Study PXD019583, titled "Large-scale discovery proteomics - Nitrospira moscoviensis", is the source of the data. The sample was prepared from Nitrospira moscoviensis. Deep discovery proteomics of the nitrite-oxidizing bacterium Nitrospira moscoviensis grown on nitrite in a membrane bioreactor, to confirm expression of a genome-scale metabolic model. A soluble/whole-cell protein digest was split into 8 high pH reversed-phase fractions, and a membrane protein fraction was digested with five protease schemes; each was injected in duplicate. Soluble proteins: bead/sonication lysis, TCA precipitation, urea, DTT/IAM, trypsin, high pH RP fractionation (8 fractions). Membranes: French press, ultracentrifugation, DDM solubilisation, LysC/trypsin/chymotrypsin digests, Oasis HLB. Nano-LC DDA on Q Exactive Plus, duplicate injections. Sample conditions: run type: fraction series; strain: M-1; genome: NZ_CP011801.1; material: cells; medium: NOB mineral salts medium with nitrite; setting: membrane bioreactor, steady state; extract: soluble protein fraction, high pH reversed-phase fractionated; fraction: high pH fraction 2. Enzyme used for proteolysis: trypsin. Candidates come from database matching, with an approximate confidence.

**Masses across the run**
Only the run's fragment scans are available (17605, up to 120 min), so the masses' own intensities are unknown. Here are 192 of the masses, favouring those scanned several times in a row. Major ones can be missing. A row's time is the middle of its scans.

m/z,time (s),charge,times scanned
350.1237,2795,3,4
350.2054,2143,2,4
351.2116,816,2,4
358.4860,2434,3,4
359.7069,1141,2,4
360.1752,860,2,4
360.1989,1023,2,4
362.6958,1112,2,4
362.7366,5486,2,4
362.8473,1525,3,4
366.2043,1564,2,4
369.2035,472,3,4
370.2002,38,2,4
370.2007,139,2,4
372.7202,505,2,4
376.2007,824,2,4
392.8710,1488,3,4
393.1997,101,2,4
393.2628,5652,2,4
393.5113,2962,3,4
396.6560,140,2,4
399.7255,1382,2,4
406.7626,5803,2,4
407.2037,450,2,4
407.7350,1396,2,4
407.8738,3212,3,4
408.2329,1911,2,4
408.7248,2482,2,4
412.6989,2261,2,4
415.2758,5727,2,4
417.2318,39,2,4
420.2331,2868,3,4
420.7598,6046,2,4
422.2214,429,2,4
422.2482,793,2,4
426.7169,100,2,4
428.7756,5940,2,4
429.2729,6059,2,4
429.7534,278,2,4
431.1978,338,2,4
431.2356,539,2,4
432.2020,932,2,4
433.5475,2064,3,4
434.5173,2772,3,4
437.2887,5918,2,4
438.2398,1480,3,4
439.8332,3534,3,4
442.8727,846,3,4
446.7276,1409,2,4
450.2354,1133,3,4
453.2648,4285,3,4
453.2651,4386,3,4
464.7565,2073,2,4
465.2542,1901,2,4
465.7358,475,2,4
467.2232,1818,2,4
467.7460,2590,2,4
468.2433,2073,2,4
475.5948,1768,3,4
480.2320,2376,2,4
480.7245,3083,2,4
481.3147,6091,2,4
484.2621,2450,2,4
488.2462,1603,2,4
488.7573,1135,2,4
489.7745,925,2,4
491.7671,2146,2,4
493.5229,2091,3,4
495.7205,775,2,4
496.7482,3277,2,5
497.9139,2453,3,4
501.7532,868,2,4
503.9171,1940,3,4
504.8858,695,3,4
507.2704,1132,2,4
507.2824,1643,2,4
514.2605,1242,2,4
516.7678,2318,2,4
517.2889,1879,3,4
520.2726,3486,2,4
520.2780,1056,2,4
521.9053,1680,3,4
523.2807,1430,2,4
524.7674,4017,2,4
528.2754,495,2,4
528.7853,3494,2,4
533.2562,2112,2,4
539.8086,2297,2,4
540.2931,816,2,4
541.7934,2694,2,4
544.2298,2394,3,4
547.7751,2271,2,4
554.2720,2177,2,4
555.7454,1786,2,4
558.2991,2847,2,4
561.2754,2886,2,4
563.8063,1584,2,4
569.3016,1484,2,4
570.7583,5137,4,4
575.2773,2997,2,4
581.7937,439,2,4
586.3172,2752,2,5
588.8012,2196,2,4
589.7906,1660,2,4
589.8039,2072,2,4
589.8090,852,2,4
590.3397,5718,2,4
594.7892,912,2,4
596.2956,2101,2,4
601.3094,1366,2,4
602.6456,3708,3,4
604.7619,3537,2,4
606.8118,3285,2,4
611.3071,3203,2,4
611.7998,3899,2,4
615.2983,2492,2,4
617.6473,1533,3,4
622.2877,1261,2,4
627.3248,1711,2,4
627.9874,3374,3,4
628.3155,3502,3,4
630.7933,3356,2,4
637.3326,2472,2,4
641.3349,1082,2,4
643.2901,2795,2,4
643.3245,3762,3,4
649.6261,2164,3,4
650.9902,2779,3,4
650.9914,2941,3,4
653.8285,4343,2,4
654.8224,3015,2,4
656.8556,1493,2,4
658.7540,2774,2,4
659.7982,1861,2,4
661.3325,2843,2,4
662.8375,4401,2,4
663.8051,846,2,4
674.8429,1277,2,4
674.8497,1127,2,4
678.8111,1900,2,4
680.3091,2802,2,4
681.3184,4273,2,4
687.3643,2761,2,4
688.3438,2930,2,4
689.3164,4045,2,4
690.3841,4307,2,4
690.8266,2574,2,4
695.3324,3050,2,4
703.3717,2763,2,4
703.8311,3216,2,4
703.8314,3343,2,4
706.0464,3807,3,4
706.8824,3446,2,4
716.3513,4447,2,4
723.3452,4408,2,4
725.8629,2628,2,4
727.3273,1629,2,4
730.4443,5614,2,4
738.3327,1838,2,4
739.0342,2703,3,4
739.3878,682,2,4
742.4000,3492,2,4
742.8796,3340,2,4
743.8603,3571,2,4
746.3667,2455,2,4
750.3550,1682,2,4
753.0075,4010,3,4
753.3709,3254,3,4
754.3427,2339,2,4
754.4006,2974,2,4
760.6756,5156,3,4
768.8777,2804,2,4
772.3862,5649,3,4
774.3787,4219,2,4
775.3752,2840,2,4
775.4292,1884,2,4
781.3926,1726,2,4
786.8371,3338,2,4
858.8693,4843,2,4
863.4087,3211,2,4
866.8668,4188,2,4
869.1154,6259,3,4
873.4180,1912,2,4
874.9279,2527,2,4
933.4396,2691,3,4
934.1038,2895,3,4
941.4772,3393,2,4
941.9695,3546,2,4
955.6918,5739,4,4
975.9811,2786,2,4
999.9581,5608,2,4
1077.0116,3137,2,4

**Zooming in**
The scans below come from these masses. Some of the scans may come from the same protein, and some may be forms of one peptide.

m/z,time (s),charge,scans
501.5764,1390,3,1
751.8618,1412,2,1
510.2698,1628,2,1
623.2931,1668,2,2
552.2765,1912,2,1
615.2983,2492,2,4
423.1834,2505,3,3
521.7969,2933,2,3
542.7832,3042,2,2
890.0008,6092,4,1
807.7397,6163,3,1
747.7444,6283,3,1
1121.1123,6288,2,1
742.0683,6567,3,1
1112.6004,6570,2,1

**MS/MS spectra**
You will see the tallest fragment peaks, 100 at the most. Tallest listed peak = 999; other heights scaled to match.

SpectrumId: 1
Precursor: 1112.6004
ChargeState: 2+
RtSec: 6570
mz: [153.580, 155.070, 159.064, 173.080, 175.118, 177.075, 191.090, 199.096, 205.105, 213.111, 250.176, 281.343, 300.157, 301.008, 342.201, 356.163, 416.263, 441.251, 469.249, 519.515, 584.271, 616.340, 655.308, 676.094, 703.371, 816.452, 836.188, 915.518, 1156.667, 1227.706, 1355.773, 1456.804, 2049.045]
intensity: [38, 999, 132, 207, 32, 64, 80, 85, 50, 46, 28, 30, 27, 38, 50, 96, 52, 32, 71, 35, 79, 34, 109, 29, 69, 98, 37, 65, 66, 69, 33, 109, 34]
Assignments:
655.308: b6
1456.804: y14
816.452: y8
356.163: b3
584.271: b5
469.249: b4
1227.706: y12
703.371: y7
1156.667: y11
915.518: y9
416.263: y4
342.201: int LLD
616.340: y6
1355.773: y13
441.251: a4
175.118: y1
300.157: int LDA
Candidate sequences:
- (pyro)-QMLLDALTQAQLVLSAEGLAR: confident, 99%
Protein: Uncharacterized protein (NITMOv2_2214, A0A0K2GCE6)

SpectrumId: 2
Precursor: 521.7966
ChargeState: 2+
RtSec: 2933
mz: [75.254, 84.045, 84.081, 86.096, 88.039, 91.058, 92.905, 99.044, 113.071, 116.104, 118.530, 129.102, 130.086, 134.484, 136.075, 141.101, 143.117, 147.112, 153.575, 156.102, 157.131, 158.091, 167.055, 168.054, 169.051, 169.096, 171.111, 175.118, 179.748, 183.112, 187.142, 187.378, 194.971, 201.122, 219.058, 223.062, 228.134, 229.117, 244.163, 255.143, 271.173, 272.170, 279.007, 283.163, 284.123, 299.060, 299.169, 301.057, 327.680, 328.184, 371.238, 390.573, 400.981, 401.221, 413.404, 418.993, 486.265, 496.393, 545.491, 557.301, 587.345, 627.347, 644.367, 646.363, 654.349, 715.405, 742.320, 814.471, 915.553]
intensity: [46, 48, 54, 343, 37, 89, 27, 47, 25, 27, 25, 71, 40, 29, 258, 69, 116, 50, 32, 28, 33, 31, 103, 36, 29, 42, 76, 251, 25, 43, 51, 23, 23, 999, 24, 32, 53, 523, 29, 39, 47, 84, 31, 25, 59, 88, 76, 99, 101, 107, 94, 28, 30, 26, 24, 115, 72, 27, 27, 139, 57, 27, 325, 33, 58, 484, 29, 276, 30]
Assignments:
201.122: a2
229.117: b2
715.405: y7
86.096: imm L/I
644.367: y6
814.471: y8
175.118: y1
143.117: int VA-CO
328.184: b3
171.111: int VA
299.169: int AGGI
587.345: y5
228.134: int VAG
84.045: imm E-H2O
88.039: a1
158.091: y1-NH3
627.347: y6-NH3
Candidate sequences:
- DIVAGGIIER: confident, 99%
Protein: DUF928 domain-containing protein (NITMOv2_2889, A0A0K2GEA5)

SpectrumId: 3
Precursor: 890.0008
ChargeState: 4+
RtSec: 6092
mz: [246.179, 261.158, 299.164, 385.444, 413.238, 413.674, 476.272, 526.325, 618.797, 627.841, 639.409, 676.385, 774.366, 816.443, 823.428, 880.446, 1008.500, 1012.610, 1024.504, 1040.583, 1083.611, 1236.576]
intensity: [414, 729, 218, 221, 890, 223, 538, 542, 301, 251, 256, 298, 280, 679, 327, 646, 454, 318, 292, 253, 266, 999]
Assignments: none made
Candidate sequences: not identified

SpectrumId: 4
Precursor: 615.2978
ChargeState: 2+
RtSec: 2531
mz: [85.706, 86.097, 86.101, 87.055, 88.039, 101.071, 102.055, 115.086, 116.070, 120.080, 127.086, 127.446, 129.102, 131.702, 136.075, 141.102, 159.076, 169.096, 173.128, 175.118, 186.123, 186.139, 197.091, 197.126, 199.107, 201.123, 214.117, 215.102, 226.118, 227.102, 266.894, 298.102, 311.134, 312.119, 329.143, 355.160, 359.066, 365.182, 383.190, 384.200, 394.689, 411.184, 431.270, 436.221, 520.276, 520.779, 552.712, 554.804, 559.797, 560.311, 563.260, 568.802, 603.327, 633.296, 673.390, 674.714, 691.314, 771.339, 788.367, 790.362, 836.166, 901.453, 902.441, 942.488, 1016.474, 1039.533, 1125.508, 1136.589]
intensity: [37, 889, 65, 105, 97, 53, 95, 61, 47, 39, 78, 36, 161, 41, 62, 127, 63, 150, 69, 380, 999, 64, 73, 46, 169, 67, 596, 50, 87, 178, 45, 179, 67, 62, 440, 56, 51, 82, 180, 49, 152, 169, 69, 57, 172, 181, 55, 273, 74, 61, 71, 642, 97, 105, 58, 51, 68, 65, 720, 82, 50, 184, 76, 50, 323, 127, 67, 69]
Assignments:
186.123: a2
86.097: imm L/I
788.367: y6
214.117: b2
329.143: b3
175.118: y1
1016.474: y8
901.453: y7
394.689: y6²⁺
87.055: a1
88.039: imm D
102.055: imm E
226.118: int PQ
197.091: b2-NH3
563.260: y4
691.314: y5
311.134: b3-H2O
771.339: y6-NH3
312.119: b3-NH3
355.160: int PQE
101.071: imm Q
215.102: int VD
Candidate sequences:
- NVDLPQEMQR: confident, 99%
Protein: Protein QmcA (NITMOv2_0375, A0A0K2G754)

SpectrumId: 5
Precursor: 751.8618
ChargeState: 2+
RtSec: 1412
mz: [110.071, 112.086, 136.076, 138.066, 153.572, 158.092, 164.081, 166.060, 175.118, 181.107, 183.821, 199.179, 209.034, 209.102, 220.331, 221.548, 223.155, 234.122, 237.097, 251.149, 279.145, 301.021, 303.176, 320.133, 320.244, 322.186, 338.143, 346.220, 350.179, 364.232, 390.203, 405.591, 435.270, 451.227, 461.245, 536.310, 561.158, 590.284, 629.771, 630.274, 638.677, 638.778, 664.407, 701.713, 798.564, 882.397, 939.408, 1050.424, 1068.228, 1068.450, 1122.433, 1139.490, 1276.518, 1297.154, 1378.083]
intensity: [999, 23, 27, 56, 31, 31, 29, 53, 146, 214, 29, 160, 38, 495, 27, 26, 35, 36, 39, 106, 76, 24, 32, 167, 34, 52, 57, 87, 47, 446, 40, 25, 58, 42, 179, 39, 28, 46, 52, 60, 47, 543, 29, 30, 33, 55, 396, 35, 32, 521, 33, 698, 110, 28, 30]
Assignments:
110.071: imm H
1139.490: y10
638.778: y11²⁺
1068.450: y9
209.102: int HA
364.232: b3
939.408: y8
181.107: int HA-CO
461.245: y4
320.133: int HAE-H2O
199.179: a2
175.118: y1
251.149: int IH
346.220: b3-H2O
630.274: y11-NH3²⁺
435.270: b4
338.143: int HAE
882.397: y7
629.771: y11-H2O²⁺
322.186: int IHA
590.284: y5
451.227: int IHAE
390.203: y3
223.155: int IH-CO
303.176: y2
158.092: y1-NH3
136.076: imm Y
112.086: imm R-NH3
Candidate sequences:
- IIHAEGEYEASQR: confident, 99%
Protein: Protein QmcA (NITMOv2_0375, A0A0K2G754)

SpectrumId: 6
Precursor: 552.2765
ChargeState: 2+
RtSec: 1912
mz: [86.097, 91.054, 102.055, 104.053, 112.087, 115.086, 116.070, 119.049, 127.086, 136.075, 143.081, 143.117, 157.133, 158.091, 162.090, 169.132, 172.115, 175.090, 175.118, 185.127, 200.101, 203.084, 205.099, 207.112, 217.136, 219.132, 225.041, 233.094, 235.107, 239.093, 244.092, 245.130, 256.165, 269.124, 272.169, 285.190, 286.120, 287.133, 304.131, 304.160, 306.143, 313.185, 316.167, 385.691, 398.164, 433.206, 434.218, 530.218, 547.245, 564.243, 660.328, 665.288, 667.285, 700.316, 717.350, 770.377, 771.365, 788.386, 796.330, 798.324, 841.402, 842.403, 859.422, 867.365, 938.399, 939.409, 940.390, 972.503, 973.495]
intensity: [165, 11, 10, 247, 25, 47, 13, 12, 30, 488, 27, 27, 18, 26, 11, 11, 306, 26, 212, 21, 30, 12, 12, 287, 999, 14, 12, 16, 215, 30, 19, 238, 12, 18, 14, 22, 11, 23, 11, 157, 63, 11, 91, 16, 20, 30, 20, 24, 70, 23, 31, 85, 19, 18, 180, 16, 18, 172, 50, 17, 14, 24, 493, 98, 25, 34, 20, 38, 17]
Assignments:
217.136: a2
859.422: y8
104.053: imm M
245.130: b2
175.118: y1
717.350: y6
788.386: y7
86.097: imm L/I
304.160: y2
316.167: b3
547.245: y4
115.086: int AA-CO
972.503: y9
660.328: y5
433.206: y3
200.101: int AAG
143.081: int AA
158.091: y1-NH3
112.087: imm R-NH3
842.403: y8-NH3
530.218: y4-NH3
287.133: y2-NH3
185.127: int IA
244.092: int NE
157.133: int IA-CO
700.316: y6-NH3
771.365: y7-NH3
385.691: y7-H2O²⁺
770.377: y7-H2O
256.165: int IAA
313.185: int IAAG
102.055: imm E
Candidate sequences:
- MIAAGLNEER: confident, 99%
Protein: Cobalt-precorrin-8X methylmutase (cbiC, A0A0K2GAX8)
Further peaks fit a co-eluting peptide: YAAMTMEER [z=2] - b2 235.107, b3 306.143, y4 564.243, y5 665.288, y6 796.330, y7 867.365, y8 938.399

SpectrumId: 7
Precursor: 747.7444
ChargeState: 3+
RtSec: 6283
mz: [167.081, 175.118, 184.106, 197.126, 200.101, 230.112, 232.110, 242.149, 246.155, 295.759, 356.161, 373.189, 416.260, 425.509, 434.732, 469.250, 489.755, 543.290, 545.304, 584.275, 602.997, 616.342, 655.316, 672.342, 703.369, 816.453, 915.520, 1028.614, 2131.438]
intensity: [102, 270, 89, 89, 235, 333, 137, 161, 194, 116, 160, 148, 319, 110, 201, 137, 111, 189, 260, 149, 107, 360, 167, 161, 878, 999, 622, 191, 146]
Relative to scan 1, this peptide measures about 17.03 Da heavier. Recurring here: scan 1's y1, y4, y6, y7, y8 and y9. Moved by the same mass: scan 1's b3 to 373.189, b6 to 672.342.
Assignments:
816.453: y8
703.369: y7
915.520: y9
616.342: y6
230.112: int TQ
416.260: y4
175.118: y1
545.304: y5
200.101: int QA
246.155: y2
1028.614: y10
655.316: b6-NH3
672.342: b6
242.149: int QL
356.161: b3-NH3
584.275: b5-NH3
373.189: b3
232.110: a2
469.250: b4-NH3
Candidate sequences:
- QMLLDALTQAQLVLSAEGLAR: confident, 99%
Protein: Uncharacterized protein (NITMOv2_2214, A0A0K2GCE6)

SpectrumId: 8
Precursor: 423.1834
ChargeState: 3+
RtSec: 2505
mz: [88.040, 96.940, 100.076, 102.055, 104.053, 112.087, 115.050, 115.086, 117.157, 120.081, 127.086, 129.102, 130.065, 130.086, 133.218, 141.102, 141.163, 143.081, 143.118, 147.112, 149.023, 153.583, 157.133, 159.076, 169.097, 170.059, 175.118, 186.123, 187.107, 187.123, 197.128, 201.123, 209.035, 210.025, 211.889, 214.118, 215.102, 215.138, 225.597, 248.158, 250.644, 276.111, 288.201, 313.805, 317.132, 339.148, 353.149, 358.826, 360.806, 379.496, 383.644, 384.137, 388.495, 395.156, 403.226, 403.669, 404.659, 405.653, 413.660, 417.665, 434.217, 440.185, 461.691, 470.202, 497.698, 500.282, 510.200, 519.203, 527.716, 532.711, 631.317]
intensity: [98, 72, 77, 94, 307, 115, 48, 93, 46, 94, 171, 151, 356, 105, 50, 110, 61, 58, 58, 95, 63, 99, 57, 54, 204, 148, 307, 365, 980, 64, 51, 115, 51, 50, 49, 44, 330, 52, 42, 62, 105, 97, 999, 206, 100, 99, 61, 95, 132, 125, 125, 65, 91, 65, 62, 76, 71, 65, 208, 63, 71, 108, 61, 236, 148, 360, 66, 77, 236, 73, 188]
Relative to scan 4, the neutral mass is about 37.95 Da heavier. The peaks in common include that scan's b2 and y1. Shifted by that mass, divided by the ion's charge: scan 4's y6²⁺ to 413.660.
Assignments:
186.123: a2
104.053: imm M
175.118: y1
527.716: y8²⁺
470.202: y7²⁺
413.660: y6²⁺
313.805: y7³⁺
112.087: imm R-NH3
88.040: imm D
519.203: y8-NH3²⁺
434.217: y3
404.659: y6-H2O²⁺
461.691: y7-NH3²⁺
214.118: b2
Candidate sequences:
- NVDLPQEMQR and a calcium ion in place of two protons (+37.947 Da), position not fixed by the fragments: probable, 90%
Protein: Protein QmcA (NITMOv2_0375, A0A0K2G754)

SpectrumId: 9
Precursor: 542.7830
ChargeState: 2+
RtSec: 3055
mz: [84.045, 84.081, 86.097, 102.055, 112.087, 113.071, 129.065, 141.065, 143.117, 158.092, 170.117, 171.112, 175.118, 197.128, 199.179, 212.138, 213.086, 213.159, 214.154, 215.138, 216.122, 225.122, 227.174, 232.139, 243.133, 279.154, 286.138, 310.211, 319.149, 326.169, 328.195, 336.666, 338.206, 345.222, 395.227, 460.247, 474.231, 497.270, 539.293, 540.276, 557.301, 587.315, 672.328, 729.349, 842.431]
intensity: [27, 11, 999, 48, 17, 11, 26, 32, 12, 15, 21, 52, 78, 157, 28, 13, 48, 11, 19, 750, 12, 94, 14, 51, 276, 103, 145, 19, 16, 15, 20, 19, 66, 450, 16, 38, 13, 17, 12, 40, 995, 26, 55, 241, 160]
Assignments:
86.097: imm L/I
557.301: y5
215.138: a2
345.222: y3
243.133: b2
729.349: y7
842.431: y8
286.138: int LGD
279.154: y5²⁺
225.122: b2-H2O
175.118: y1
338.206: b3-H2O
672.328: y6
171.112: int LG
232.139: y2
102.055: a1
213.086: int DP
540.276: y5-NH3
460.247: y4
199.179: int LL-CO
84.045: imm E-H2O
328.195: y3-NH3
336.666: y6²⁺
112.087: imm R-NH3
395.227: b4-H2O
158.092: y1-NH3
326.169: int PDL
227.174: int LL
539.293: y5-H2O
143.117: int LG-CO
Candidate sequences:
- ELLGDPDLGR: confident, 99%
Protein: Uncharacterized protein (NITMOv2_2317, A0A0K2GDP4)

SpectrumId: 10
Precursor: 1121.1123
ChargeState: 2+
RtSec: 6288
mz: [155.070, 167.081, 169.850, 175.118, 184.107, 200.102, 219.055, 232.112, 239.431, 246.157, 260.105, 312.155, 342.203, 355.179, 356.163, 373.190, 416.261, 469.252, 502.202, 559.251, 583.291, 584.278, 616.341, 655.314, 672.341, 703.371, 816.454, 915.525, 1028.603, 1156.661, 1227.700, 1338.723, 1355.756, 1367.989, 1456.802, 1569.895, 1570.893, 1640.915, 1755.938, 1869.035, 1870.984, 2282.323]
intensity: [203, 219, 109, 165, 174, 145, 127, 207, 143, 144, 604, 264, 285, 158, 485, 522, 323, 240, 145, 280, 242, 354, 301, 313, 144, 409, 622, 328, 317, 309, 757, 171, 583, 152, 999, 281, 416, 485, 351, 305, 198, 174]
Same neutral mass as scan 7, at another charge and at about the same time. The peaks in common include that scan's y1, y2, y4, y6, y7, y8, y9 and y10.
Assignments:
1456.802: y14
1227.700: y12
816.454: y8
260.105: b2
1355.756: y13
373.190: b3
356.163: b3-NH3
1640.915: y16
1570.893: y15 iso1
703.371: y7
584.278: b5-NH3
1755.938: y17
915.525: y9
416.261: y4
1028.603: y10
655.314: b6-NH3
1156.661: y11
1869.035: y18
616.341: y6
342.203: int LLD
1569.895: y15
583.291: b5-H2O
469.252: b4-NH3
232.112: a2
1338.723: y13-NH3
175.118: y1
355.179: b3-H2O
200.102: int QA
246.157: y2
672.341: b6
Candidate sequences:
- QMLLDALTQAQLVLSAEGLAR: confident, 99%
Protein: Uncharacterized protein (NITMOv2_2214, A0A0K2GCE6)

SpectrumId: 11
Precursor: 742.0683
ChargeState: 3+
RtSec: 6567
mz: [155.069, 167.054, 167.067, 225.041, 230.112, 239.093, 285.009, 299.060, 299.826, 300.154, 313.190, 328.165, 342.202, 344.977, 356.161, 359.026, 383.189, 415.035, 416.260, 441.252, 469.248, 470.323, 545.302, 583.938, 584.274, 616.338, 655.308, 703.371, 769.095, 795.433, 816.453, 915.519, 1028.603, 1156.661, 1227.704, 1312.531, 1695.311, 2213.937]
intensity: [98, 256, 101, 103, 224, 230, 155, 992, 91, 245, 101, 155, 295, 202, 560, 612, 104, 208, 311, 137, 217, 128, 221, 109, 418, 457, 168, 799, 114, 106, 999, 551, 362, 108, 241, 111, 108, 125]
The same neutral mass as scan 1, in a different charge state and at about the same time. Shared peaks include that scan's b6, y4, y6, y7, y8, y9, y11 and y12.
Assignments:
816.453: y8
703.371: y7
356.161: b3
915.519: y9
616.338: y6
584.274: b5
1028.603: y10
416.260: y4
342.202: int LLD
300.154: int LDA
1227.704: y12
230.112: int TQ
545.302: y5
469.248: b4
655.308: b6
328.165: a3
441.252: a4
1156.661: y11
Candidate sequences:
- (pyro)-QMLLDALTQAQLVLSAEGLAR: confident, 99%
Protein: Uncharacterized protein (NITMOv2_2214, A0A0K2GCE6)

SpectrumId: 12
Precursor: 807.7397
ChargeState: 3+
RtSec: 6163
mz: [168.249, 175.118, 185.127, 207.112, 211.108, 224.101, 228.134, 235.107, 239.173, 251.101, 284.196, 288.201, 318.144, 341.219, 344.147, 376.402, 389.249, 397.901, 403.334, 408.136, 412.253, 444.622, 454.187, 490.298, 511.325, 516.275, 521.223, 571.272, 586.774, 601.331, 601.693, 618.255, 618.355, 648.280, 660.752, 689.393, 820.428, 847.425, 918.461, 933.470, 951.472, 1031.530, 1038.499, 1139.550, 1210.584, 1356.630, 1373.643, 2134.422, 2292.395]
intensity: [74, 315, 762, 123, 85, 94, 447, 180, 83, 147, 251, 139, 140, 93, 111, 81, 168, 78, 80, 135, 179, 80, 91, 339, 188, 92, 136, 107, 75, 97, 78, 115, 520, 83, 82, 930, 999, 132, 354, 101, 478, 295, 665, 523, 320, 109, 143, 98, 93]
Assignments:
820.428: y7
689.393: y6
185.127: b2
618.355: y5
228.134: int VQ
918.461: b8
490.298: y4
1210.584: precursor²⁺
175.118: y1
1031.530: b9
284.196: b3
511.325: b5
235.107: int YA
412.253: b4
389.249: y3
288.201: y2
521.223: int EDYL
408.136: int EDY
207.112: int YA-CO
601.331: y5-NH3
341.219: int IVQ
Candidate sequences:
- AIVQVEDYLYATSM(ox)MAQTTLR as its M+1 isotope: probable, 90%
Protein: Protein QmcA (NITMOv2_0375, A0A0K2G754)

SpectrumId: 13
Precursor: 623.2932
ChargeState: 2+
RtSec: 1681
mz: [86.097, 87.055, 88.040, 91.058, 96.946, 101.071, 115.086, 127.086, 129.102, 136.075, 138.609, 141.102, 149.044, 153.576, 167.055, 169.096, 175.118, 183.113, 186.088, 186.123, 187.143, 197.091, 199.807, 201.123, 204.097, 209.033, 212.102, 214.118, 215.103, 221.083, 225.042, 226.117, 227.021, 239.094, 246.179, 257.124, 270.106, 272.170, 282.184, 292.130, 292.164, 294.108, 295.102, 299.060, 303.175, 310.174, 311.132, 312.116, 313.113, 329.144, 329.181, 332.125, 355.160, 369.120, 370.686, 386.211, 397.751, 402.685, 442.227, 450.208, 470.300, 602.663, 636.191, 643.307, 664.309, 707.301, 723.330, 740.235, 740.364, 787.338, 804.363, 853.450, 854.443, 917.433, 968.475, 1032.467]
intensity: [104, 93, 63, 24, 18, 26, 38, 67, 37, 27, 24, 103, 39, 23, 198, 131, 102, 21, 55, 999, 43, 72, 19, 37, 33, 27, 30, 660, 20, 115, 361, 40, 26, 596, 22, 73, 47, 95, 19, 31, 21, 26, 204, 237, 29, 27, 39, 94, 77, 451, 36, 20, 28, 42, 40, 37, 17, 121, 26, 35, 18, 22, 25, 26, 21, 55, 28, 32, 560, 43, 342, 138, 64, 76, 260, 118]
Relative to scan 4, this peptide measures about 15.99 Da heavier. The peaks in common include scan 4's b2, b3 and y1. Shifted by that mass, divided by the ion's charge: scan 4's y5 to 707.301, y6 to 804.363, y6²⁺ to 402.685, y7 to 917.433, y8 to 1032.467.
Assignments:
186.123: a2
214.118: b2
740.364: y6-CH4SO
329.144: b3
804.363: y6
968.475: y8-CH4SO
853.450: y7-CH4SO
402.685: y6²⁺
1032.467: y8
86.097: imm L/I
175.118: y1
312.116: b3-NH3
87.055: a1
917.433: y7
197.091: b2-NH3
88.040: imm D
707.301: y5
787.338: y6-NH3
226.117: int PQ
370.686: y6-CH4SO²⁺
311.132: b3-H2O
386.211: y3-CH4SO
450.208: y3
303.175: y2
355.160: int PQE
643.307: y5-CH4SO
101.071: imm Q
442.227: b4
215.103: int VD
Candidate sequences:
- NVDLPQEM(ox)QR: confident, 99%
Protein: Protein QmcA (NITMOv2_0375, A0A0K2G754)

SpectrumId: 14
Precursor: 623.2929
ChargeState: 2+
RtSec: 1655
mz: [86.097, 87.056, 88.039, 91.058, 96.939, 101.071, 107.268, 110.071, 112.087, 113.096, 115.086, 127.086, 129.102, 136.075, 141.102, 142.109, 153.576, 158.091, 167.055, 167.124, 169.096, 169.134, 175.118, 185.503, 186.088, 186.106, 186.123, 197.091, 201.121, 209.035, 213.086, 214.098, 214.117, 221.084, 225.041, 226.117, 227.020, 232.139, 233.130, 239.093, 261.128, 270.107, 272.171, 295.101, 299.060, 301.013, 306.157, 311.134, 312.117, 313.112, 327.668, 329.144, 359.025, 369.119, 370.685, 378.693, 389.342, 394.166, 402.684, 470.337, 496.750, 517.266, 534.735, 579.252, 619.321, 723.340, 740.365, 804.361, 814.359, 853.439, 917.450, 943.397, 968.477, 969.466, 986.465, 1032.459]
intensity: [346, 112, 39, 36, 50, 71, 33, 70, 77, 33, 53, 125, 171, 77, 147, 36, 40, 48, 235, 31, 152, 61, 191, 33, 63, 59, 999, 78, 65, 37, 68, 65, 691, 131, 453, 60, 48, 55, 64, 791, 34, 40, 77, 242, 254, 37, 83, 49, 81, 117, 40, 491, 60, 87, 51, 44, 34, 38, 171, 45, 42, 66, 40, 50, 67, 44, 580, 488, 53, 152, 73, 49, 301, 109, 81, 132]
Same precursor as scan 13 and at about the same time. Shared peaks include scan 13's b2, b3, y1, y6, y6²⁺ and y7.
Assignments:
186.123: a2
214.117: b2
740.365: y6-CH4SO
329.144: b3
804.361: y6
86.097: imm L/I
968.477: y8-CH4SO
175.118: y1
402.684: y6²⁺
87.056: a1
312.117: b3-NH3
197.091: b2-NH3
112.087: imm R-NH3
917.450: y7
101.071: imm Q
370.685: y6-CH4SO²⁺
579.252: y4
311.134: b3-H2O
158.091: y1-NH3
88.039: imm D
Candidate sequences:
- NVDLPQEM(ox)QR: confident, 98%
Protein: Protein QmcA (NITMOv2_0375, A0A0K2G754)

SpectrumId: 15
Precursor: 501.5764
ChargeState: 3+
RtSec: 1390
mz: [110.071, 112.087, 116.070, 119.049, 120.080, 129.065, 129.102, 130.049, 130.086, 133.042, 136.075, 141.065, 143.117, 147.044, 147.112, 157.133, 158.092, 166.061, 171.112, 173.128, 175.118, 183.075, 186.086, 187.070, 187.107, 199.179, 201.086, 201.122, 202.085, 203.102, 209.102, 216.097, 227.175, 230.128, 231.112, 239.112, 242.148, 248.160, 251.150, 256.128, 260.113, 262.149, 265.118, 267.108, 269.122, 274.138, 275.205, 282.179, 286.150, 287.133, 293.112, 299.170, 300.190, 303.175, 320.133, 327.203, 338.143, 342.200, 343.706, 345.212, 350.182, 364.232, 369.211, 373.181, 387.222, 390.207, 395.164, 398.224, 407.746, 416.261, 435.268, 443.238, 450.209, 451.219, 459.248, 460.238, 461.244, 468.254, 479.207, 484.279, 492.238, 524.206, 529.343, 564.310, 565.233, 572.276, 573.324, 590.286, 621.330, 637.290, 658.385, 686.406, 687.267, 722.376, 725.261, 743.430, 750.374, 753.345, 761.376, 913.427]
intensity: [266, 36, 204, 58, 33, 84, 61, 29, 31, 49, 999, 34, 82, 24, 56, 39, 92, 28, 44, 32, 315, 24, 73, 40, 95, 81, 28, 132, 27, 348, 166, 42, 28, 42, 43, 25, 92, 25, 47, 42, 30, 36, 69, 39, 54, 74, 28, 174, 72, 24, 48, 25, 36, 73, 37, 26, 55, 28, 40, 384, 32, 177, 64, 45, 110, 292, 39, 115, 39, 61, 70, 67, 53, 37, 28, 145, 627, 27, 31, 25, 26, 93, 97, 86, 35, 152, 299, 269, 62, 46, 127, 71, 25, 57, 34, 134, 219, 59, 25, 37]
Same neutral mass as scan 5, at another charge and at about the same time. Shared peaks include that scan's b3, b4, y1, y2, y3, y4 and y5.
Assignments:
136.075: imm Y
461.244: y4
175.118: y1
390.207: y3
590.286: y5
110.071: imm H
750.374: b7
364.232: b3
209.102: int HA
572.276: y5-H2O
158.092: y1-NH3
564.310: b5
199.179: a2
303.175: y2
286.150: y2-NH3
435.268: b4
265.118: int EY-CO
443.238: y4-H2O
621.330: b6
753.345: y6
722.376: a7
338.143: int HAE
293.112: int EY
251.150: int IH
373.181: y3-NH3
216.097: int SQ
187.070: int EG
395.164: int HAEG
913.427: b8
320.133: int HAE-H2O
112.087: imm R-NH3
201.086: int AE
227.175: b2
183.075: int AE-H2O
287.133: y5-NH3²⁺
Candidate sequences:
- IIHAEGEYEASQR: confident, 99%
Protein: Protein QmcA (NITMOv2_0375, A0A0K2G754)

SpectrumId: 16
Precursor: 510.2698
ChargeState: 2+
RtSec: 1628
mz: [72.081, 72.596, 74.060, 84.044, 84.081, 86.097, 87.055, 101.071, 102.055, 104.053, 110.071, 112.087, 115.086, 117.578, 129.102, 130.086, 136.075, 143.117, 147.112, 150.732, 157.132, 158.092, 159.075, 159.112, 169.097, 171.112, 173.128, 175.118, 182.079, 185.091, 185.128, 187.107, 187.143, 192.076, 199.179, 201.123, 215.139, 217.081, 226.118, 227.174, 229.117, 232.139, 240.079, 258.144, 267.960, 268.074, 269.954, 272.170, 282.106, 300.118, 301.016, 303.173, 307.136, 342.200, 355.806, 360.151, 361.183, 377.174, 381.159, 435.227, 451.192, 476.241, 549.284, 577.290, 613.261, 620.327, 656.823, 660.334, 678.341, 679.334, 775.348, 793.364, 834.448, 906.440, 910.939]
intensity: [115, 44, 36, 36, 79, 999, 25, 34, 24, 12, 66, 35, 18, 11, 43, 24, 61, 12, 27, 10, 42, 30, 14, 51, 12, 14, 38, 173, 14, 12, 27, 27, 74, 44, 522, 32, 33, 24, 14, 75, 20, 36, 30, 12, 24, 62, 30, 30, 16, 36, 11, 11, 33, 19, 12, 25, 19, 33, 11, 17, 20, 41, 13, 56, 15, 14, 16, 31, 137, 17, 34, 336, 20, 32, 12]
Assignments:
86.097: imm L/I
199.179: a2
793.364: y7
175.118: y1
678.341: y6
72.081: imm V
227.174: b2
577.290: y5
159.112: int VS-CO
476.241: y4
173.128: int TV-CO
74.060: imm T
112.087: imm R-NH3
775.348: y7-H2O
377.174: y3
906.440: y8
201.123: int TV
660.334: y6-H2O
158.092: y1-NH3
187.107: int VS
360.151: y3-NH3
217.081: int DT
229.117: int ID
342.200: b3
169.097: int VS-H2O
Candidate sequences:
- LIDTTVSDR: confident, 99%
Protein: Putative DNA mismatch repair protein, MutS family (NITMOv2_1078, A0A0K2G9H6)

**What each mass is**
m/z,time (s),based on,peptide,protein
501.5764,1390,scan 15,IIHAEGEYEASQR,Protein QmcA (A0A0K2G754)
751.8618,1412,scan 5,IIHAEGEYEASQR,Protein QmcA (A0A0K2G754)
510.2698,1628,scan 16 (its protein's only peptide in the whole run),LIDTTVSDR,"Putative DNA mismatch repair protein, MutS family (A0A0K2G9H6) (rests on one peptide)"
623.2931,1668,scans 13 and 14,NVDLPQEM(ox)QR,Protein QmcA (A0A0K2G754)
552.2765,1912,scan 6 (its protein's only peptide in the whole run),MIAAGLNEER,cbiC (rests on one peptide)
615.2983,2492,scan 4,NVDLPQEMQR,Protein QmcA (A0A0K2G754)
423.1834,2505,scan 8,NVDLPQEMQR + a calcium ion in place of two protons (+37.947 Da) (site open),Protein QmcA (A0A0K2G754)
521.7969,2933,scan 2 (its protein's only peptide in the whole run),DIVAGGIIER,DUF928 domain-containing protein (A0A0K2GEA5) (rests on one peptide)
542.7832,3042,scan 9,ELLGDPDLGR,Uncharacterized protein (A0A0K2GDP4)
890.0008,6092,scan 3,unassigned,-
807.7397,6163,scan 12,AIVQVEDYLYATSM(ox)MAQTTLR as its M+1 isotope,Protein QmcA (A0A0K2G754)
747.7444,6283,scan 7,QMLLDALTQAQLVLSAEGLAR,Uncharacterized protein (A0A0K2GCE6)
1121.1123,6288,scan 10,QMLLDALTQAQLVLSAEGLAR,Uncharacterized protein (A0A0K2GCE6)
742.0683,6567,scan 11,(pyro)-QMLLDALTQAQLVLSAEGLAR,Uncharacterized protein (A0A0K2GCE6)
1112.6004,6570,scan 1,(pyro)-QMLLDALTQAQLVLSAEGLAR,Uncharacterized protein (A0A0K2GCE6)

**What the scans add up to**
- Scans 4, 5, 8, 12, 13, 14 and 15: 3 peptides of Protein QmcA (NITMOv2_0375, A0A0K2G754). These scans cover residues 100-120, 164-173 and 189-201 of its 254 residues.